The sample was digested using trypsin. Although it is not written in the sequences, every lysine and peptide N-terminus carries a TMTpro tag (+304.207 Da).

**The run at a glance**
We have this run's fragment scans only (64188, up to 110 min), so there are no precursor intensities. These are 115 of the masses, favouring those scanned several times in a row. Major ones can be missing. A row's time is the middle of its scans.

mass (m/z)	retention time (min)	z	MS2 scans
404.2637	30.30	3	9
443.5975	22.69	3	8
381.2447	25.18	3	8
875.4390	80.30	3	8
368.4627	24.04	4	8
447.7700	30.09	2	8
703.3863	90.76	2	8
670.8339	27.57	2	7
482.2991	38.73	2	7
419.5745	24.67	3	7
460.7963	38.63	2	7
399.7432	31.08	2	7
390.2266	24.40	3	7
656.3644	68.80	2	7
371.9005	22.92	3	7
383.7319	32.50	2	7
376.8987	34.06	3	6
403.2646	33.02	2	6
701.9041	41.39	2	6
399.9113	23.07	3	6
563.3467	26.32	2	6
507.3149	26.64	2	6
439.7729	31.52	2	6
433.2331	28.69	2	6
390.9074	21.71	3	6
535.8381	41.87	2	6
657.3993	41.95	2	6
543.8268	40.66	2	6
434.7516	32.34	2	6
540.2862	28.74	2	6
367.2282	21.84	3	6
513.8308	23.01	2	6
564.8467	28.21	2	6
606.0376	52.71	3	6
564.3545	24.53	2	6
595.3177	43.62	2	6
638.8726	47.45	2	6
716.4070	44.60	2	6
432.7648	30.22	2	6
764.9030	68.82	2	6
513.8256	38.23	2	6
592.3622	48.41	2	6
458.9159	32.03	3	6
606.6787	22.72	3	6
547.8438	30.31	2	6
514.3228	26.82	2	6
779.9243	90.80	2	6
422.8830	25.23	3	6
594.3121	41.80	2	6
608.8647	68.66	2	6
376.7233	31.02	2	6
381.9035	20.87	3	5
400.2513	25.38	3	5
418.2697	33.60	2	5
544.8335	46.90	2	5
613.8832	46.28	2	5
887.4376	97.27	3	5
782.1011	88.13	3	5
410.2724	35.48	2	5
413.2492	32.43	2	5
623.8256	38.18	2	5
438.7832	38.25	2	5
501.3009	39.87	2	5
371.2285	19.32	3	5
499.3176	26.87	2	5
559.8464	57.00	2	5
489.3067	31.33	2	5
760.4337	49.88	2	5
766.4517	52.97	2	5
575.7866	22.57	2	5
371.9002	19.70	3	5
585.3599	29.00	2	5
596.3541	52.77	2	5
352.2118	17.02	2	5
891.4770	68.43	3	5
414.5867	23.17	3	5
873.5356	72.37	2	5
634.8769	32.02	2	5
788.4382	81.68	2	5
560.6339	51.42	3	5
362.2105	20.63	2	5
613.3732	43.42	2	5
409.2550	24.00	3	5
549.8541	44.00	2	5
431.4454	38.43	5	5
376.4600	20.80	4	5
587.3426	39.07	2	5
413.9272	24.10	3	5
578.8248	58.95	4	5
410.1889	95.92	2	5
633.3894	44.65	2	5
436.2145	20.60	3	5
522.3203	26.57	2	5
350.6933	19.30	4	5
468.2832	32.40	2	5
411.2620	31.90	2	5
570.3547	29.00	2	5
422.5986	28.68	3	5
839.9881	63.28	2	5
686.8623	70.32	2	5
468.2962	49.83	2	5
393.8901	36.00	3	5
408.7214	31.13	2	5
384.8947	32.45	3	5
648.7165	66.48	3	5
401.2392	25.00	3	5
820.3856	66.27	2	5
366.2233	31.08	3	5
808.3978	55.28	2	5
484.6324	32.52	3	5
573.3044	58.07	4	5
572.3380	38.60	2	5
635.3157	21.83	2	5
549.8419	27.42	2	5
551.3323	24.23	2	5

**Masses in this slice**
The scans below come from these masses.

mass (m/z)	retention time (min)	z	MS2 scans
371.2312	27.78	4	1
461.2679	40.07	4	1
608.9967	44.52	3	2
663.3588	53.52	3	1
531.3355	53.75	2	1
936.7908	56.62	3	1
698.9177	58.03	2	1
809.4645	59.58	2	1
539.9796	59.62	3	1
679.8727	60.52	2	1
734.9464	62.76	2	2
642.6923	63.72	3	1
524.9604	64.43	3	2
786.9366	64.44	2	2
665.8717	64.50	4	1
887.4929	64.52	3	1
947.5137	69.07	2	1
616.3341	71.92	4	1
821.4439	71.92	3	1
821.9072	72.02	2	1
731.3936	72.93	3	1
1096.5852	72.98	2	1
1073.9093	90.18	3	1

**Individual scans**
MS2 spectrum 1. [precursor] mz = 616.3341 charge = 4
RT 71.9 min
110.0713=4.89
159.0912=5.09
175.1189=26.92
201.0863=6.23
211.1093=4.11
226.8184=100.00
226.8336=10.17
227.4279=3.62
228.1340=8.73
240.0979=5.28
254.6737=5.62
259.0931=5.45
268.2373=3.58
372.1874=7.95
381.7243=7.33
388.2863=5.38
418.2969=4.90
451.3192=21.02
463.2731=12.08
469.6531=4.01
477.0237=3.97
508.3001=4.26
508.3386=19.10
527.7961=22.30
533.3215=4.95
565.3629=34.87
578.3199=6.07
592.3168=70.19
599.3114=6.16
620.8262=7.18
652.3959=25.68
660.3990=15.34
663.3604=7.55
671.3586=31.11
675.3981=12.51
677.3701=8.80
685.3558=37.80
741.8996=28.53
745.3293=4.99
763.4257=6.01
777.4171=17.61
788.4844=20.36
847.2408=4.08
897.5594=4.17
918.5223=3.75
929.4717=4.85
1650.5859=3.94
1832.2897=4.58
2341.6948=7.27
Plausible peptides:
#1 DLAAIHEEWLAEQSGGK (confidence 0.98)
Interpreted peaks: y1 451.3192; y2 508.3386; y2 2+ 254.6737; y3 565.3629; y4 652.3959; b2 533.3215; b4 675.3981; b5 788.4844; b6 2+ 463.2731; b7 2+ 527.7961; b8 2+ 592.3168; b9 2+ 685.3558; b10 2+ 741.8996; b11 2+ 777.4171; y5-NH3 763.4257; y5-H2O 2+ 381.7243; internal AE 201.0863; internal EE 259.0931; Imm-H 110.0713; Imm-W 159.0912

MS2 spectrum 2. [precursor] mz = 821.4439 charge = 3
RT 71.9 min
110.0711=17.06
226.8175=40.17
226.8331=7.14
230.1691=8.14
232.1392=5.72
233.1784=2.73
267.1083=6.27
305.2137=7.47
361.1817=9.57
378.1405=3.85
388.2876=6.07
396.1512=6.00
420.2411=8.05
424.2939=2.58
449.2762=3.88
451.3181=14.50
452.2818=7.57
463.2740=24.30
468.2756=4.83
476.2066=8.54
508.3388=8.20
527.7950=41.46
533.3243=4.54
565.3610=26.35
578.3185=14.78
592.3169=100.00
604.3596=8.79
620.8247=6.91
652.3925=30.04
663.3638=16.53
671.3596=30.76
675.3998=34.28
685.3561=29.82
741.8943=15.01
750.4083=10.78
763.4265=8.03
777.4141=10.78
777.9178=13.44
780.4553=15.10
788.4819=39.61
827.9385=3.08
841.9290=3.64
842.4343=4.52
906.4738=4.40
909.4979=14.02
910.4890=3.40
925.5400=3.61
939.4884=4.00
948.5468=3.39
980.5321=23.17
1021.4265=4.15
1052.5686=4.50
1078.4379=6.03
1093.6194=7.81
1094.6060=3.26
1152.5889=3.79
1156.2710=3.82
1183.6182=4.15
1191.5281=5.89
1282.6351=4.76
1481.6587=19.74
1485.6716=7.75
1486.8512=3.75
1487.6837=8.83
Same neutral mass as scan 1, at another charge and at about the same time. Recurring here: scan 1's b8 2+, b9 2+, b10 2+, b11 2+, y1, y2, y3 and y4.
Plausible peptides:
#1 DLAAIHEEWLAEQSGGK (confidence 0.99)
Interpreted peaks: y1 451.3181; y2 508.3388; y3 565.3610; y4 652.3925; y5 780.4553; y6 909.4979; y7 980.5321; y8 1093.6194; b1 420.2411; b2 533.3243; b3 604.3596; b4 675.3998; b5 788.4819; b6 925.5400; b6 2+ 463.2740; b7 2+ 527.7950; b8 1183.6182; b8 2+ 592.3169; b9 2+ 685.3561; b10 2+ 741.8943; b11 2+ 777.4141; b12 2+ 841.9290; y5-NH3 763.4265; internal HE 267.1083; internal HEE-H2O 378.1405; internal HEE 396.1512; Imm-H 110.0711; cleaved tag 305.2137; b11 2+ iso1 777.9178; b12 2+ iso1 842.4343
Likely co-fragmented peptide: FIGMGEIDDEGR (2+), giving y2 232.1392; y3 361.1817; y4 476.2066; b6 939.4884; y9 1021.4265; b7 1052.5686; y10 1078.4379; y11 1191.5281; b9 1282.6351

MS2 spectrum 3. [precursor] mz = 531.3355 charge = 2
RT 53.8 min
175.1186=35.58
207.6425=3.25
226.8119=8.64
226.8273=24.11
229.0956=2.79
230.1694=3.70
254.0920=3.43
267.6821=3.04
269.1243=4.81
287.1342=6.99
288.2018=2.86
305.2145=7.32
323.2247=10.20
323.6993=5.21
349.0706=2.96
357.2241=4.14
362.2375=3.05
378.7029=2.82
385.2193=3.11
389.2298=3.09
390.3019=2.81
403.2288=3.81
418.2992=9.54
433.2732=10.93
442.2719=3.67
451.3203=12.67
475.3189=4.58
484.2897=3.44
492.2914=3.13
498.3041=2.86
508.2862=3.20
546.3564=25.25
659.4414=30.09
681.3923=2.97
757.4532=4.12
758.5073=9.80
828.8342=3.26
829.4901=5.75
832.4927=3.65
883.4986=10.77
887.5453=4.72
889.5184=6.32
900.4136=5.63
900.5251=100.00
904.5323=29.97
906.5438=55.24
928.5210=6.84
Plausible peptides:
#1 GIAIVER (confidence 0.90)
Interpreted peaks: y1 175.1186; y3 403.2288; b1 362.2375; b2 475.3189; b3 546.3564; b4 659.4414; b5 758.5073; b6 887.5453; y2-NH3 287.1342; y3-H2O 385.2193; y4-H2O 498.3041; cleaved tag 305.2145

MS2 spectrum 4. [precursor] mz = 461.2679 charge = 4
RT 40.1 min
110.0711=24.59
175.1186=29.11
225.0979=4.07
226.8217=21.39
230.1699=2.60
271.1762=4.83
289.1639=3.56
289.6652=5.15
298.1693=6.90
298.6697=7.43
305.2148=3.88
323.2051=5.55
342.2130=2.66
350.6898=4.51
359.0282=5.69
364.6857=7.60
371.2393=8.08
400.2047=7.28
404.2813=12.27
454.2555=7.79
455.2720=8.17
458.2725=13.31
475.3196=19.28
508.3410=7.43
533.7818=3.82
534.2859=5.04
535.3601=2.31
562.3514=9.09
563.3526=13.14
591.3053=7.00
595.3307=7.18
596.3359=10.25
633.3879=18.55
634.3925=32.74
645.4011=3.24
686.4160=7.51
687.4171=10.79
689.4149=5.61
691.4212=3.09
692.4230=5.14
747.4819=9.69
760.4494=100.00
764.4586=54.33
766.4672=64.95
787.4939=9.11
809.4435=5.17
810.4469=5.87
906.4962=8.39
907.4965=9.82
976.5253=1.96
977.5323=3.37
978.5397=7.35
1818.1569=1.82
Plausible peptides:
#1 NDGHAIATIHGK (confidence 0.65)
#2 none of these (confidence 0.35)
Interpreted peaks: y2 508.3410; y3 645.4011; y3 2+ 323.2051; b2 534.2859; b3 591.3053; b4 2+ 364.6857; b5 2+ 400.2047; b8-H2O 2+ 533.7818; Imm-H 110.0711; cleaved tag 305.2148
Likely co-fragmented peptide: VAPGGVHSPVR (3+), giving y1 175.1186; y3 371.2393; y4 458.2725; b2 475.3196; y5 595.3307; b5 686.4160

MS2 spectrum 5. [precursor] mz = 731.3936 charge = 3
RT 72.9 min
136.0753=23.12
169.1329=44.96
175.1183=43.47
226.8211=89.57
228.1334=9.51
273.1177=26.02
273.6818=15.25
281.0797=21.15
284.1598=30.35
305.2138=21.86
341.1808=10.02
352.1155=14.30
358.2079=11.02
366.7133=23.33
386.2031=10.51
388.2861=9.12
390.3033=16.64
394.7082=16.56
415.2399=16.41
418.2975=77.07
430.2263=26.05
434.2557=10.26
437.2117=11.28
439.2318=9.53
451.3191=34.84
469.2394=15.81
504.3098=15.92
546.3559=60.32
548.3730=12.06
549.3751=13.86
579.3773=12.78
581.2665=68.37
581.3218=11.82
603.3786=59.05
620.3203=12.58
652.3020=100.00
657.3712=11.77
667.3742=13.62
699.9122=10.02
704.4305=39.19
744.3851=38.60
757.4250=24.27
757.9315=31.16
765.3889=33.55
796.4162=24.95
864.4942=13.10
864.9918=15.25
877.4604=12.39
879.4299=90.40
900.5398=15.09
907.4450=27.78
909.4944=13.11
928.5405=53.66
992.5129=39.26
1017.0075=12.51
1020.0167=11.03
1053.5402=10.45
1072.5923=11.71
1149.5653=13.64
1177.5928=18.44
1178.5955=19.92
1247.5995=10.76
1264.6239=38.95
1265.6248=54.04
Plausible peptides:
#1 IQGEPVSGQLNLAGSFDR (confidence 0.99)
Interpreted peaks: y1 175.1183; y3 437.2117; y5 581.2665; y6 652.3020; y7 765.3889; y8 879.4299; y9 992.5129; y11 1177.5928; y12 1264.6239; b1 418.2975; b2 546.3559; b3 603.3786; b6 928.5405; b8 1072.5923; y2-NH3 273.1177; y12-NH3 1247.5995; a1 390.3033; a6 900.5398; internal LN 228.1334; internal PVS 284.1598; internal PVSG 341.1808; internal SGQL 386.2031; internal PVSGQ 469.2394; cleaved tag 305.2138; y11 iso1 1178.5955; y12 iso1 1265.6248

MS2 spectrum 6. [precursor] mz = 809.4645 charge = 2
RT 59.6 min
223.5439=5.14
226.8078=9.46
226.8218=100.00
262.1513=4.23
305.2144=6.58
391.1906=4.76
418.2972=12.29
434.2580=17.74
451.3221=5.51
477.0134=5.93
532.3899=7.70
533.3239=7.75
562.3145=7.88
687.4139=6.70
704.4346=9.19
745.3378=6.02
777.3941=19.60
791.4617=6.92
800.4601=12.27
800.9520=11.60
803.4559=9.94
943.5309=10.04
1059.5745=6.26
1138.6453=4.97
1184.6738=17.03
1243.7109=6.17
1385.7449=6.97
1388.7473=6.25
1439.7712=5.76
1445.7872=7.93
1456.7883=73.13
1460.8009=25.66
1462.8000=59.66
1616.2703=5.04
Plausible peptides:
#1 EQLQQAGLALSR (confidence 0.99)
Interpreted peaks: y2 262.1513; y7 687.4139; y9 943.5309; y11 1184.6738; b1 434.2580; b2 562.3145; b4 803.4559; b7 1059.5745; precursor-H2O 2+ 800.4601; precursor-NH3 2+ 800.9520; cleaved tag 305.2144

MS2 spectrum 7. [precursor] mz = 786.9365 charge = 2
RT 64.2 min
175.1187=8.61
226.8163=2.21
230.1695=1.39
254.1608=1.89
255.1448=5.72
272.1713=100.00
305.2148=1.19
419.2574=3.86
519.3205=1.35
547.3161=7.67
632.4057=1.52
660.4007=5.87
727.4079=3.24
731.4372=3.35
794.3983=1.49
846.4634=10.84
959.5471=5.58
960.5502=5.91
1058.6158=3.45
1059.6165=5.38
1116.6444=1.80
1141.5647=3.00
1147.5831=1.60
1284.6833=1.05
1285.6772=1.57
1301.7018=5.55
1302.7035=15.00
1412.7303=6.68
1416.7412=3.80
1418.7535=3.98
Plausible peptides:
#1 NQIADLVGADPR (confidence 0.99)
Interpreted peaks: y1 175.1187; y2 272.1713; y7 727.4079; b1 419.2574; b2 547.3161; b3 660.4007; b4 731.4372; b5 846.4634; b6 959.5471; b7 1058.6158; b10 1301.7018; y2-H2O 254.1608; y2-NH3 255.1448; b10-NH3 1284.6833; a2 519.3205; a3 632.4057; cleaved tag 305.2148; b6 iso1 960.5502; b10-NH3 iso1 1285.6772

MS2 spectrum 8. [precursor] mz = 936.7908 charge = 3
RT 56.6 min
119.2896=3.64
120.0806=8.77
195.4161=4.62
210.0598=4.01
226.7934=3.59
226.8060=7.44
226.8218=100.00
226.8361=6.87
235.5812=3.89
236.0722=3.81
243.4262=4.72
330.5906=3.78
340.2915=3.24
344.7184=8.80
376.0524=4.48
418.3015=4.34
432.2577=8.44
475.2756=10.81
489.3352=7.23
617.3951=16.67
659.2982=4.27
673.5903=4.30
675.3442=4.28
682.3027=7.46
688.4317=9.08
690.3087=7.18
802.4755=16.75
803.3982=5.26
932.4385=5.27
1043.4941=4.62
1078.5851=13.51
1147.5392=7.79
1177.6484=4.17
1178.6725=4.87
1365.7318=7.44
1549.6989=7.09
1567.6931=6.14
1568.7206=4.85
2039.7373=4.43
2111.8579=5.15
Plausible peptides:
#1 LAQANFEVSM[Oxidation]SYSQEQQDAVSR (confidence 0.90)
Interpreted peaks: y4 432.2577; y6 675.3442; y7 803.3982; y8 932.4385; y10 1147.5392; b1 418.3015; b2 489.3352; b3 617.3951; b4 688.4317; b5 802.4755; b7 1078.5851; b8 1177.6484; y12-H2O 2+ 690.3087; y14-CH4SO 1567.6931; Imm-F 120.0806

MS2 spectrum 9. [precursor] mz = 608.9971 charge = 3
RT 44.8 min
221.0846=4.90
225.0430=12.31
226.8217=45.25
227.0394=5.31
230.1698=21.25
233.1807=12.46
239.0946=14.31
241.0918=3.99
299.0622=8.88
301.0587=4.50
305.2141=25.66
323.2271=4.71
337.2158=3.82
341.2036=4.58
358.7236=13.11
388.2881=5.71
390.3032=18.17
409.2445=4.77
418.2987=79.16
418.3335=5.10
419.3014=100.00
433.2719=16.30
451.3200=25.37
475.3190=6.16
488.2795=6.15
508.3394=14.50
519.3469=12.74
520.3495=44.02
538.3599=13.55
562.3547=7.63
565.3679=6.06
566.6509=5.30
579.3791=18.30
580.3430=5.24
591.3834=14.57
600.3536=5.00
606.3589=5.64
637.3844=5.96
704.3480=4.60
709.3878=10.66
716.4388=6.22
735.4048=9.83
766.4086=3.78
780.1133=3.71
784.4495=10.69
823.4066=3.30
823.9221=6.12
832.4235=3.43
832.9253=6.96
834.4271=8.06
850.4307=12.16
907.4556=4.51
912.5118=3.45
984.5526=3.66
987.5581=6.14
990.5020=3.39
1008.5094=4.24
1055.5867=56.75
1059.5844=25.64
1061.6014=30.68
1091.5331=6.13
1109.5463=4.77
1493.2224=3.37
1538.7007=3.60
Plausible peptides:
#1 IGMEN[Deamidated]GTTHQK (confidence 0.99)
Interpreted peaks: y1 451.3200; y2 579.3791; y3 716.4388; y3 2+ 358.7236; y4 2+ 409.2445; y6 2+ 488.2795; y10 2+ 704.3480; b1 418.2987; b2 475.3190; b3 606.3589; b4 735.4048; b5 850.4307; b6 907.4556; b7 1008.5094; b8 1109.5463; y2-NH3 562.3547; b5-H2O 832.4235; b8-H2O 1091.5331; a1 390.3032; cleaved tag 305.2141

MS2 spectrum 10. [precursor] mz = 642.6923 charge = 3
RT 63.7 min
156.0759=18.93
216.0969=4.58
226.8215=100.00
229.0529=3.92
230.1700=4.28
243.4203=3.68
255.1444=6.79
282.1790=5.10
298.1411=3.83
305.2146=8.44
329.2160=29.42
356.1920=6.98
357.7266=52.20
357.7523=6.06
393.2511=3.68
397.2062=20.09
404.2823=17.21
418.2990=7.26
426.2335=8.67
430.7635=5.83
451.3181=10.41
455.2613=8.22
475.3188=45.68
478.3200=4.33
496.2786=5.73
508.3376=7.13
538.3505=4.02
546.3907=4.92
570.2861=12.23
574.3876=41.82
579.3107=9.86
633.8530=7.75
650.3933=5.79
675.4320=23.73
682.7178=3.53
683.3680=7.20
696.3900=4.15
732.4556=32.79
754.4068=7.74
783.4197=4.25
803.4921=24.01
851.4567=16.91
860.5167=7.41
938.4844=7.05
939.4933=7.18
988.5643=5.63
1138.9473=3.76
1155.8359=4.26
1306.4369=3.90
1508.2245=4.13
Plausible peptides:
#1 VAVTGAGQSPALDVTVH (confidence 0.99)
Interpreted peaks: y1 156.0759; y2 255.1444; y3 356.1920; y4 455.2613; y5 570.2861; y6 683.3680; y7 754.4068; y8 851.4567; y8 2+ 426.2335; y9 938.4844; b1 404.2823; b2 475.3188; b3 574.3876; b4 675.4320; b5 732.4556; b6 803.4921; b7 860.5167; b8 988.5643; a3 546.3907; internal QS 216.0969; internal PAL 282.1790; internal PALD 397.2062; internal PALDV 496.2786; cleaved tag 305.2146; y9 iso1 939.4933

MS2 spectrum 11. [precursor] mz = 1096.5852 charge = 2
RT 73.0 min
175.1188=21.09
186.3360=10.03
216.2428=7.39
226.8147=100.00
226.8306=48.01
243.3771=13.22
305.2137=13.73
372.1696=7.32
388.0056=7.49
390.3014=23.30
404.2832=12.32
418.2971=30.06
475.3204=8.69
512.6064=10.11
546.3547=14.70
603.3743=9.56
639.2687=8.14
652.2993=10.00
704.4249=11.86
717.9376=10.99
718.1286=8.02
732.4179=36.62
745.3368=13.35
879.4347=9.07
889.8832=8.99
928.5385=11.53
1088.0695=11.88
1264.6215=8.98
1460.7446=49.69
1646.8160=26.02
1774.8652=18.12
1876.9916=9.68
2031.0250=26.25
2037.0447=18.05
Same neutral mass as scan 5, in a different charge state and at about the same time. Recurring here: that scan's b1, b2, b3, b6, y1, y6, y8 and y12.
Plausible peptides:
#1 IQGEPVSGQLNLAGSFDR (confidence 0.90)
Interpreted peaks: y1 175.1188; y6 652.2993; y8 879.4347; y12 1264.6215; y14 1460.7446; y16 1646.8160; y17 1774.8652; b1 418.2971; b2 546.3547; b3 603.3743; b4 732.4179; b6 928.5385; a1 390.3014; a4 704.4249; precursor-NH3 2+ 1088.0695; cleaved tag 305.2137

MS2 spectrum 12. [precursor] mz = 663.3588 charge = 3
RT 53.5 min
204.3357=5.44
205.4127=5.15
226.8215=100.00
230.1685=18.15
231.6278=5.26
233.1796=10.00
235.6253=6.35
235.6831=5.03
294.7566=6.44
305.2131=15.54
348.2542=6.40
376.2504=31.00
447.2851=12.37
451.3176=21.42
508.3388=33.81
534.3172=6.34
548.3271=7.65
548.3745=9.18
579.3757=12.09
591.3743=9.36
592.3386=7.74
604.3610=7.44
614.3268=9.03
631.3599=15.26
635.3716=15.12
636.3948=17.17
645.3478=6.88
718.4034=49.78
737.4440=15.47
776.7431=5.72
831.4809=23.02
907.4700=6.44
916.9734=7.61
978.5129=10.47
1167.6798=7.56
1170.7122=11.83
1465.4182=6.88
Plausible peptides:
#1 EGLNIM[Oxidation]SGETGAGK (confidence 0.99)
Interpreted peaks: y1 451.3176; y2 508.3388; y3 579.3757; y4 636.3948; y5 737.4440; b3 604.3610; b4 718.4034; b5 831.4809; b6 978.5129; cleaved tag 305.2131

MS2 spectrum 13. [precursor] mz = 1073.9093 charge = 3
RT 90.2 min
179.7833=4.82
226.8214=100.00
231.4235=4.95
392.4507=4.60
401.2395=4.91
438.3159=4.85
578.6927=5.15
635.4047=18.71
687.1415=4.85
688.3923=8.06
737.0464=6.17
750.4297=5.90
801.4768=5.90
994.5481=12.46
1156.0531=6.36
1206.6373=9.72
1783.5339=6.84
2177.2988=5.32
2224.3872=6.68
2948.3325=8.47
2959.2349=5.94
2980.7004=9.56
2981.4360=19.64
Plausible peptides:
#1 SPAGAIQFEAVDAPEIIPDPFDPSK (confidence 0.90)
Interpreted peaks: y3 635.4047; y4 750.4297; y6 994.5481; y8 1206.6373; b5 688.3923; b6 801.4768

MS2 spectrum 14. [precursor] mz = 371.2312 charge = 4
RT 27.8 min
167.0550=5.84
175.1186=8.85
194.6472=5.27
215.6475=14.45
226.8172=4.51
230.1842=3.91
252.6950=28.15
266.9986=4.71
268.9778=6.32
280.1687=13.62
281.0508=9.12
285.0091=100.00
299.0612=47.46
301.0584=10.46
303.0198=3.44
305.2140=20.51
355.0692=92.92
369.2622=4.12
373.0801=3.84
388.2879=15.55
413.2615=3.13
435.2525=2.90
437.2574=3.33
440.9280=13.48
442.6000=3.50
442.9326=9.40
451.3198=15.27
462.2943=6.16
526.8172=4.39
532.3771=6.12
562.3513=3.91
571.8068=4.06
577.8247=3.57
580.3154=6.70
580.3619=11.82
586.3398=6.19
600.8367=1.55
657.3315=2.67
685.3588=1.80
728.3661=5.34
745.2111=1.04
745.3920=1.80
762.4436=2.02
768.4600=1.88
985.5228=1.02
Plausible peptides:
#1 KADEVRR (confidence 0.90)
Interpreted peaks: y1 175.1186; y3 2+ 215.6475; y4 2+ 280.1687; y6 745.3920; b1 2+ 369.2622; b3 2+ 462.2943; b4 2+ 526.8172; y3-NH3 413.2615; y5-NH3 657.3315; y6-NH3 728.3661; cleaved tag 305.2140

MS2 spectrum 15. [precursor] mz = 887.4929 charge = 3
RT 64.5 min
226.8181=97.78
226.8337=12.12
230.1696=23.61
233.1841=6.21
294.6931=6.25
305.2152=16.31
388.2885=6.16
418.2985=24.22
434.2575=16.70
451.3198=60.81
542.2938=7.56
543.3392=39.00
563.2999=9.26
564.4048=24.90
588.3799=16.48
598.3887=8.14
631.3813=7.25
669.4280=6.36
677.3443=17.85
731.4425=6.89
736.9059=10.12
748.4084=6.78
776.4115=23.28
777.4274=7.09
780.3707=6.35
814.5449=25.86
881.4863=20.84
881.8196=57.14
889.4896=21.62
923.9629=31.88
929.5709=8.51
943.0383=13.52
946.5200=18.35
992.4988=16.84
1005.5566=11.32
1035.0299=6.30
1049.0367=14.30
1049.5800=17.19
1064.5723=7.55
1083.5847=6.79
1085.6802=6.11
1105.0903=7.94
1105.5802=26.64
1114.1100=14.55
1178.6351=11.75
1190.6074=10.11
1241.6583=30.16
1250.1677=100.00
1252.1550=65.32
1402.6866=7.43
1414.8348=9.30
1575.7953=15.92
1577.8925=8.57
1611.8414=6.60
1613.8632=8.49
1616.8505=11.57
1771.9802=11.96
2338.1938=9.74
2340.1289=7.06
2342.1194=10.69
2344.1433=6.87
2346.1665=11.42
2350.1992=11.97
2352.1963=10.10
Plausible peptides:
#1 EENVIGHYITDRDHIIK (confidence 0.99)
Interpreted peaks: y1 451.3198; y2 564.4048; y4 814.5449; y5 929.5709; y6 1085.6802; y6 2+ 543.3392; y9 1414.8348; y10 1577.8925; y12 1771.9802; y13 2+ 943.0383; y15 2+ 1049.5800; y16 2+ 1114.1100; b1 434.2575; b2 563.2999; b3 677.3443; b4 776.4115; b5 889.4896; b6 946.5200; b7 1083.5847; b7 2+ 542.2938; b11 1575.7953; b13 2+ 923.9629; b14 2+ 992.4988; b15 2+ 1049.0367; b16 2+ 1105.5802; y16-H2O 2+ 1105.0903; precursor-H2O 3+ 881.4863; precursor-NH3 3+ 881.8196; cleaved tag 305.2152
Likely co-fragmented peptide: GTLNSVEVRPDSSSEMAFK (3+), giving y2 598.3887; y3 669.4280; b7 1005.5566; y8 1190.6074; y10 1402.6866

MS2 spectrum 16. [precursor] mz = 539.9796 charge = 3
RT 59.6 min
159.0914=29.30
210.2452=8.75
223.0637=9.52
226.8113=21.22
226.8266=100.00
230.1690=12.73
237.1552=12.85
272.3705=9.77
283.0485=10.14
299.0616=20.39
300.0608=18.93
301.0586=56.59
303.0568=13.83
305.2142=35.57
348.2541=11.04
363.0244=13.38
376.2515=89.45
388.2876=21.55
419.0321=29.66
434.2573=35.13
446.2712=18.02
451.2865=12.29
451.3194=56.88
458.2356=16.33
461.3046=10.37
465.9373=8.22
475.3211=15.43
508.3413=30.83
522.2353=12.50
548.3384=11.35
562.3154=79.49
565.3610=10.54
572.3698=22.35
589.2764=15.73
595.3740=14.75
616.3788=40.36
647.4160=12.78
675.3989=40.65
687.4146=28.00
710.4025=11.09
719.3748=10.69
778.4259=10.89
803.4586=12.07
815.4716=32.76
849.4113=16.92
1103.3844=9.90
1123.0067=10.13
Same neutral mass as scan 6, in a different charge state and at about the same time. Shared peaks include that scan's b1, b2, b4 and y7.
Plausible peptides:
#1 EQLQQAGLALSR (confidence 0.99)
Interpreted peaks: y4 446.2712; y6 616.3788; y7 687.4146; y8 815.4716; b1 434.2573; b2 562.3154; b3 675.3989; b4 803.4586; cleaved tag 305.2142

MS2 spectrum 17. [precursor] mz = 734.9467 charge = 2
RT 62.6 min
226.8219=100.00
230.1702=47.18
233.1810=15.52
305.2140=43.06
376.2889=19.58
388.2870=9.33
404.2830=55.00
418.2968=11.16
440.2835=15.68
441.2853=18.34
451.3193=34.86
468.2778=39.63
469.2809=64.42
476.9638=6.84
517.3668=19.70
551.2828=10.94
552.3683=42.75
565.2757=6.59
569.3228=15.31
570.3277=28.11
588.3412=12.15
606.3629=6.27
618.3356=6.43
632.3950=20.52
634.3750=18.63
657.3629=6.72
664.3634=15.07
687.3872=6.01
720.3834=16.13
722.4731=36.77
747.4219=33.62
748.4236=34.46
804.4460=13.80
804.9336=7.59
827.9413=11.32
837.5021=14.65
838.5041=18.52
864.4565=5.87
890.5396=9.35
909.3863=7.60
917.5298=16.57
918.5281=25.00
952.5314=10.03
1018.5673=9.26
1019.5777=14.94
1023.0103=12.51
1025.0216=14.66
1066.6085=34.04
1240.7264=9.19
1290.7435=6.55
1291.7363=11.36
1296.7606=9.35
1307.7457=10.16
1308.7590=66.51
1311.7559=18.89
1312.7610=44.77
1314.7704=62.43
Plausible peptides:
#1 VLDDGITK (confidence 0.99)
Interpreted peaks: y1 451.3193; y2 552.3683; y4 722.4731; y5 837.5021; y6 952.5314; b1 404.2830; b2 517.3668; b3 632.3950; b4 747.4219; b5 804.4460; b6 917.5298; b7 1018.5673; a1 376.2889; cleaved tag 305.2140

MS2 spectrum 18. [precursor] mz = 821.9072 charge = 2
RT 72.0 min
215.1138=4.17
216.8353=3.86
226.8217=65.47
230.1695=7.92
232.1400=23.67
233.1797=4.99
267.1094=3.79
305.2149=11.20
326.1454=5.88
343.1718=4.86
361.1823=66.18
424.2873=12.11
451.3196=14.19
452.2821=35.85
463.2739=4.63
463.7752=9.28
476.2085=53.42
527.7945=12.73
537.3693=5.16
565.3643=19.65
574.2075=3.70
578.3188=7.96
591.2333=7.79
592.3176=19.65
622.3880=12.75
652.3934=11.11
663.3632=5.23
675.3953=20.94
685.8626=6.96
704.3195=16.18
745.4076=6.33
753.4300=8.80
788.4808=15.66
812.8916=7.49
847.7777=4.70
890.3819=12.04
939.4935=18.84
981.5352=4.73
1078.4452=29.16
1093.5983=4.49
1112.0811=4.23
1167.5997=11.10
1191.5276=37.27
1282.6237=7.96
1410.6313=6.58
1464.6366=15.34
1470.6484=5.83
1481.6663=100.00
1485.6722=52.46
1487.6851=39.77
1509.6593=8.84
Plausible peptides:
#1 FIGMGEIDDEGR (confidence 0.99)
Interpreted peaks: y2 232.1400; y3 361.1823; y4 476.2085; y5 591.2333; y6 704.3195; y8 890.3819; y10 1078.4452; y11 1191.5276; b1 452.2821; b2 565.3643; b3 622.3880; b4 753.4300; b6 939.4935; b8 1167.5997; b9 1282.6237; y2-NH3 215.1138; y3-H2O 343.1718; y5-NH3 574.2075; a1 424.2873; a2 537.3693; cleaved tag 305.2149

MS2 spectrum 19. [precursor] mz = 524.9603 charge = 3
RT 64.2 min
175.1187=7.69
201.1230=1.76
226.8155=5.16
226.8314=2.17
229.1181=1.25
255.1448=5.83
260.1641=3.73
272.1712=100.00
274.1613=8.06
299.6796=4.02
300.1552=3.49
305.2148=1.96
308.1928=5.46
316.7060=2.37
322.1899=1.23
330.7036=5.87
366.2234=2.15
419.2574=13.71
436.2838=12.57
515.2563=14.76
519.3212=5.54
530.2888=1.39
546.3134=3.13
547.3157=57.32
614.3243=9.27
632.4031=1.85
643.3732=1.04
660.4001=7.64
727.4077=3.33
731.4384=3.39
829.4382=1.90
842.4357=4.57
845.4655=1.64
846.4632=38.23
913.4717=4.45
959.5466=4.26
Same neutral mass as scan 7, in a different charge state and at about the same time. The peaks in common include that scan's b2, b3, b4, b5, b6, y1, y2 and y7.
Plausible peptides:
#1 NQIADLVGADPR (confidence 0.99)
Interpreted peaks: y1 175.1187; y2 272.1712; y5 515.2563; y6 614.3243; y7 727.4077; y8 842.4357; y9 913.4717; b1 419.2574; b2 547.3157; b3 660.4001; b4 731.4384; b5 846.4632; b6 959.5466; y2-NH3 255.1448; b2-NH3 530.2888; b3-NH3 643.3732; b5-NH3 829.4382; a2 519.3212; a3 632.4031; internal DL-CO 201.1230; internal DL 229.1181; internal IAD 300.1552; cleaved tag 305.2148

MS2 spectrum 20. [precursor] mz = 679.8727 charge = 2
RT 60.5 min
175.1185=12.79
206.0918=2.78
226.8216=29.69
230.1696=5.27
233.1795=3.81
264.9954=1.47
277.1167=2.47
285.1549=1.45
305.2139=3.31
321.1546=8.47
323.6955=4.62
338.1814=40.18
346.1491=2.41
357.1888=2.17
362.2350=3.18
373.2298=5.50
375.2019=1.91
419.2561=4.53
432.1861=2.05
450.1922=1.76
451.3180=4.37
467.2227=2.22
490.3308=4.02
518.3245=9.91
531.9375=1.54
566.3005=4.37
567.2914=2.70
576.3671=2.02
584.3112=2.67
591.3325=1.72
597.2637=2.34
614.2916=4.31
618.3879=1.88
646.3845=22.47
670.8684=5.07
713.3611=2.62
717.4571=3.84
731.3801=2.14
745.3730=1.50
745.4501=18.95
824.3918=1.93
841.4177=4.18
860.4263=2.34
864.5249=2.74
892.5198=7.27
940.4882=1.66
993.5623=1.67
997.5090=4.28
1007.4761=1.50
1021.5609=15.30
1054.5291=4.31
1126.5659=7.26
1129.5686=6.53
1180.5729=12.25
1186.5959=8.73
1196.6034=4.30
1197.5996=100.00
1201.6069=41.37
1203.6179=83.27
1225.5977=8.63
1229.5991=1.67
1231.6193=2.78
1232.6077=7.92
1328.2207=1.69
Plausible peptides:
#1 GGVQVFEYR (confidence 0.99)
Interpreted peaks: y1 175.1185; y2 338.1814; y3 467.2227; y4 614.2916; y5 713.3611; y6 841.4177; y7 940.4882; y8 997.5090; b1 362.2350; b2 419.2561; b3 518.3245; b4 646.3845; b5 745.4501; b6 892.5198; b7 1021.5609; y2-NH3 321.1546; y3-NH3 450.1922; y4-NH3 597.2637; y6-NH3 824.3918; a3 490.3308; a4 618.3879; a5 717.4571; a6 864.5249; a7 993.5623; precursor-H2O 2+ 670.8684; internal GVQ 285.1549; internal QVF 375.2019; cleaved tag 305.2139

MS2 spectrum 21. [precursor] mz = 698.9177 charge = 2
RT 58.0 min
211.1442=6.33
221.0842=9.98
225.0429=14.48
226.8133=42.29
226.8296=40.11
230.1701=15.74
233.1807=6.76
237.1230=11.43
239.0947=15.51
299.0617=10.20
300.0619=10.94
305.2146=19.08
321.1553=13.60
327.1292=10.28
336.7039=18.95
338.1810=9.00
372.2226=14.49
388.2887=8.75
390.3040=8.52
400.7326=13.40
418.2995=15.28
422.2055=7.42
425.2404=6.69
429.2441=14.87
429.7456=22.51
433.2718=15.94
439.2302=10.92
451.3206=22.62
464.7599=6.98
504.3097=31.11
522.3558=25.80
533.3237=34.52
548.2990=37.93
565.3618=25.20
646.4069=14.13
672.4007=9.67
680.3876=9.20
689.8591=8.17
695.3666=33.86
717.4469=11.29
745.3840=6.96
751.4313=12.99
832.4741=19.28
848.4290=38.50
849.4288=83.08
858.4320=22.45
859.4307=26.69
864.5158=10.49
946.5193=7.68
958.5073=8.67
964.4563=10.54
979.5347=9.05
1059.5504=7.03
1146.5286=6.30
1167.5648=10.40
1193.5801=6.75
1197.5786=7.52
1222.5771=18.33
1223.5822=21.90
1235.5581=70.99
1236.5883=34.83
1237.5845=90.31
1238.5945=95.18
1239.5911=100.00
Plausible peptides:
#1 IDIADNK (confidence 0.90)
Interpreted peaks: y1 451.3206; y2 565.3618; y3 680.3876; y4 751.4313; y5 864.5158; y6 979.5347; b1 418.2995; b2 533.3237; b3 646.4069; b4 717.4469; b5 832.4741; b6 946.5193; a1 390.3040; cleaved tag 305.2146
Likely co-fragmented peptide: QDFYVTYR (2+), giving y2 338.1810; y3 439.2302; b2 548.2990; b3 695.3666; y6 848.4290; b4 858.4320

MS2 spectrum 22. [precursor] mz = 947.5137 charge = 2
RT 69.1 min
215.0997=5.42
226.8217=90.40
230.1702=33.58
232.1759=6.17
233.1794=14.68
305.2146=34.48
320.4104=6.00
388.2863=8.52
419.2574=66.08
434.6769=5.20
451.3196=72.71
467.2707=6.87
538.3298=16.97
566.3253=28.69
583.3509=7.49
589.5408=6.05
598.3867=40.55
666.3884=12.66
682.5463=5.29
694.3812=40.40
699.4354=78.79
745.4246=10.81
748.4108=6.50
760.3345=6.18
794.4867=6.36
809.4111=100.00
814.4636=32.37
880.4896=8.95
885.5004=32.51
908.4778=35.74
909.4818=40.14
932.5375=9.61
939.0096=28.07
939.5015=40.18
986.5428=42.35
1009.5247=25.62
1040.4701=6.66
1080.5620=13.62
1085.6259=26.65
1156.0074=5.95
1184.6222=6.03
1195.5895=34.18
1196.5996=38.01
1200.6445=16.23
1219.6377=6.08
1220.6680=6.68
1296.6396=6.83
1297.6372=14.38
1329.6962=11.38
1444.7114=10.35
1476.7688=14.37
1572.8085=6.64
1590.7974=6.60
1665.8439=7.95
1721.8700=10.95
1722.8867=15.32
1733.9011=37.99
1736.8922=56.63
Plausible peptides:
#1 NFQDVTADTFK (confidence 0.99)
Interpreted peaks: y1 451.3196; y2 598.3867; y3 699.4354; y4 814.4636; y5 885.5004; y6 986.5428; y8 1200.6445; b1 419.2574; b2 566.3253; b3 694.3812; b4 809.4111; b5 908.4778; b6 1009.5247; b7 1080.5620; b8 1195.5895; b9 1296.6396; a2 538.3298; a3 666.3884; a5 880.4896; cleaved tag 305.2146; b5 iso1 909.4818; b8 iso1 1196.5996

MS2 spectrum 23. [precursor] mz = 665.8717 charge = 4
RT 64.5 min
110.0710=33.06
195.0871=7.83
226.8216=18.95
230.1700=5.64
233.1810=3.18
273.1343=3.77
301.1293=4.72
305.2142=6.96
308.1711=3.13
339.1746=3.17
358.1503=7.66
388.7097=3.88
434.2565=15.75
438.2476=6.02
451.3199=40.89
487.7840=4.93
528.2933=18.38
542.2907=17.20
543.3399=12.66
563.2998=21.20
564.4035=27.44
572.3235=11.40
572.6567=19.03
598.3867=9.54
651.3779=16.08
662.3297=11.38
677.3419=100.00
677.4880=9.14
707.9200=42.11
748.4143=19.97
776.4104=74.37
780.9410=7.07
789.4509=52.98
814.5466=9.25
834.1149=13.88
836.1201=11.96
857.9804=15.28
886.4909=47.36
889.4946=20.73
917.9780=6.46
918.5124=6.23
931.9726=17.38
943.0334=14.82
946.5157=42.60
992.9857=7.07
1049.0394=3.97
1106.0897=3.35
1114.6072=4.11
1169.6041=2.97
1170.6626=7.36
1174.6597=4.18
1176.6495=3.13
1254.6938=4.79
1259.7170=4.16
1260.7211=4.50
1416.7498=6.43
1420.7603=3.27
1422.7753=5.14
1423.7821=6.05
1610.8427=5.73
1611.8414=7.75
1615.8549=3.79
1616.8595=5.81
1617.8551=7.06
The same neutral mass as scan 15, at another charge and at about the same time. Recurring here: that scan's b6, b7 2+, b15 2+, y1, y2, y4, y6 2+ and y13 2+.
Plausible peptides:
#1 EENVIGHYITDRDHIIK (confidence 0.99)
Interpreted peaks: y1 451.3199; y2 564.4035; y3 677.4880; y4 814.5466; y6 2+ 543.3399; y8 2+ 651.3779; y9 2+ 707.9200; y10 2+ 789.4509; y11 2+ 857.9804; y11 3+ 572.3235; y12 2+ 886.4909; y13 2+ 943.0334; b1 434.2565; b2 563.2998; b3 677.3419; b4 776.4104; b5 889.4946; b6 946.5157; b7 2+ 542.2907; b15 2+ 1049.0394; y10-NH3 2+ 780.9410; a4 748.4143; internal GH 195.0871; internal HY-CO 273.1343; internal HY 301.1293; internal IGH 308.1711; internal GHY 358.1503; Imm-H 110.0710; cleaved tag 305.2142; y11 3+ iso1 572.6567

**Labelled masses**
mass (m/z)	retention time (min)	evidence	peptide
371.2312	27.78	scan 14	KADEVRR
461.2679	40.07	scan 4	NDGHAIATIHGK (uncertain)
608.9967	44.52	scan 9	IGMEN[Deamidated]GTTHQK
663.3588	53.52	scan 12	EGLNIM[Oxidation]SGETGAGK
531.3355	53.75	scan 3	GIAIVER
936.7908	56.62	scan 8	LAQANFEVSM[Oxidation]SYSQEQQDAVSR
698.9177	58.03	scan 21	IDIADNK
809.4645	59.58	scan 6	EQLQQAGLALSR
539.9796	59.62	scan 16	EQLQQAGLALSR
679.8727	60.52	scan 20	GGVQVFEYR
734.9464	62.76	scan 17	VLDDGITK
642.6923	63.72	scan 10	VAVTGAGQSPALDVTVH
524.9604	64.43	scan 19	NQIADLVGADPR
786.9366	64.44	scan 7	NQIADLVGADPR
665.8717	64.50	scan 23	EENVIGHYITDRDHIIK
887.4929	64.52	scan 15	EENVIGHYITDRDHIIK
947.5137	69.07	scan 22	NFQDVTADTFK
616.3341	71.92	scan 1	DLAAIHEEWLAEQSGGK
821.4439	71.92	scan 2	DLAAIHEEWLAEQSGGK
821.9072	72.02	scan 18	FIGMGEIDDEGR
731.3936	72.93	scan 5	IQGEPVSGQLNLAGSFDR
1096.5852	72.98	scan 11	IQGEPVSGQLNLAGSFDR
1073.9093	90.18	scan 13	SPAGAIQFEAVDAPEIIPDPFDPSK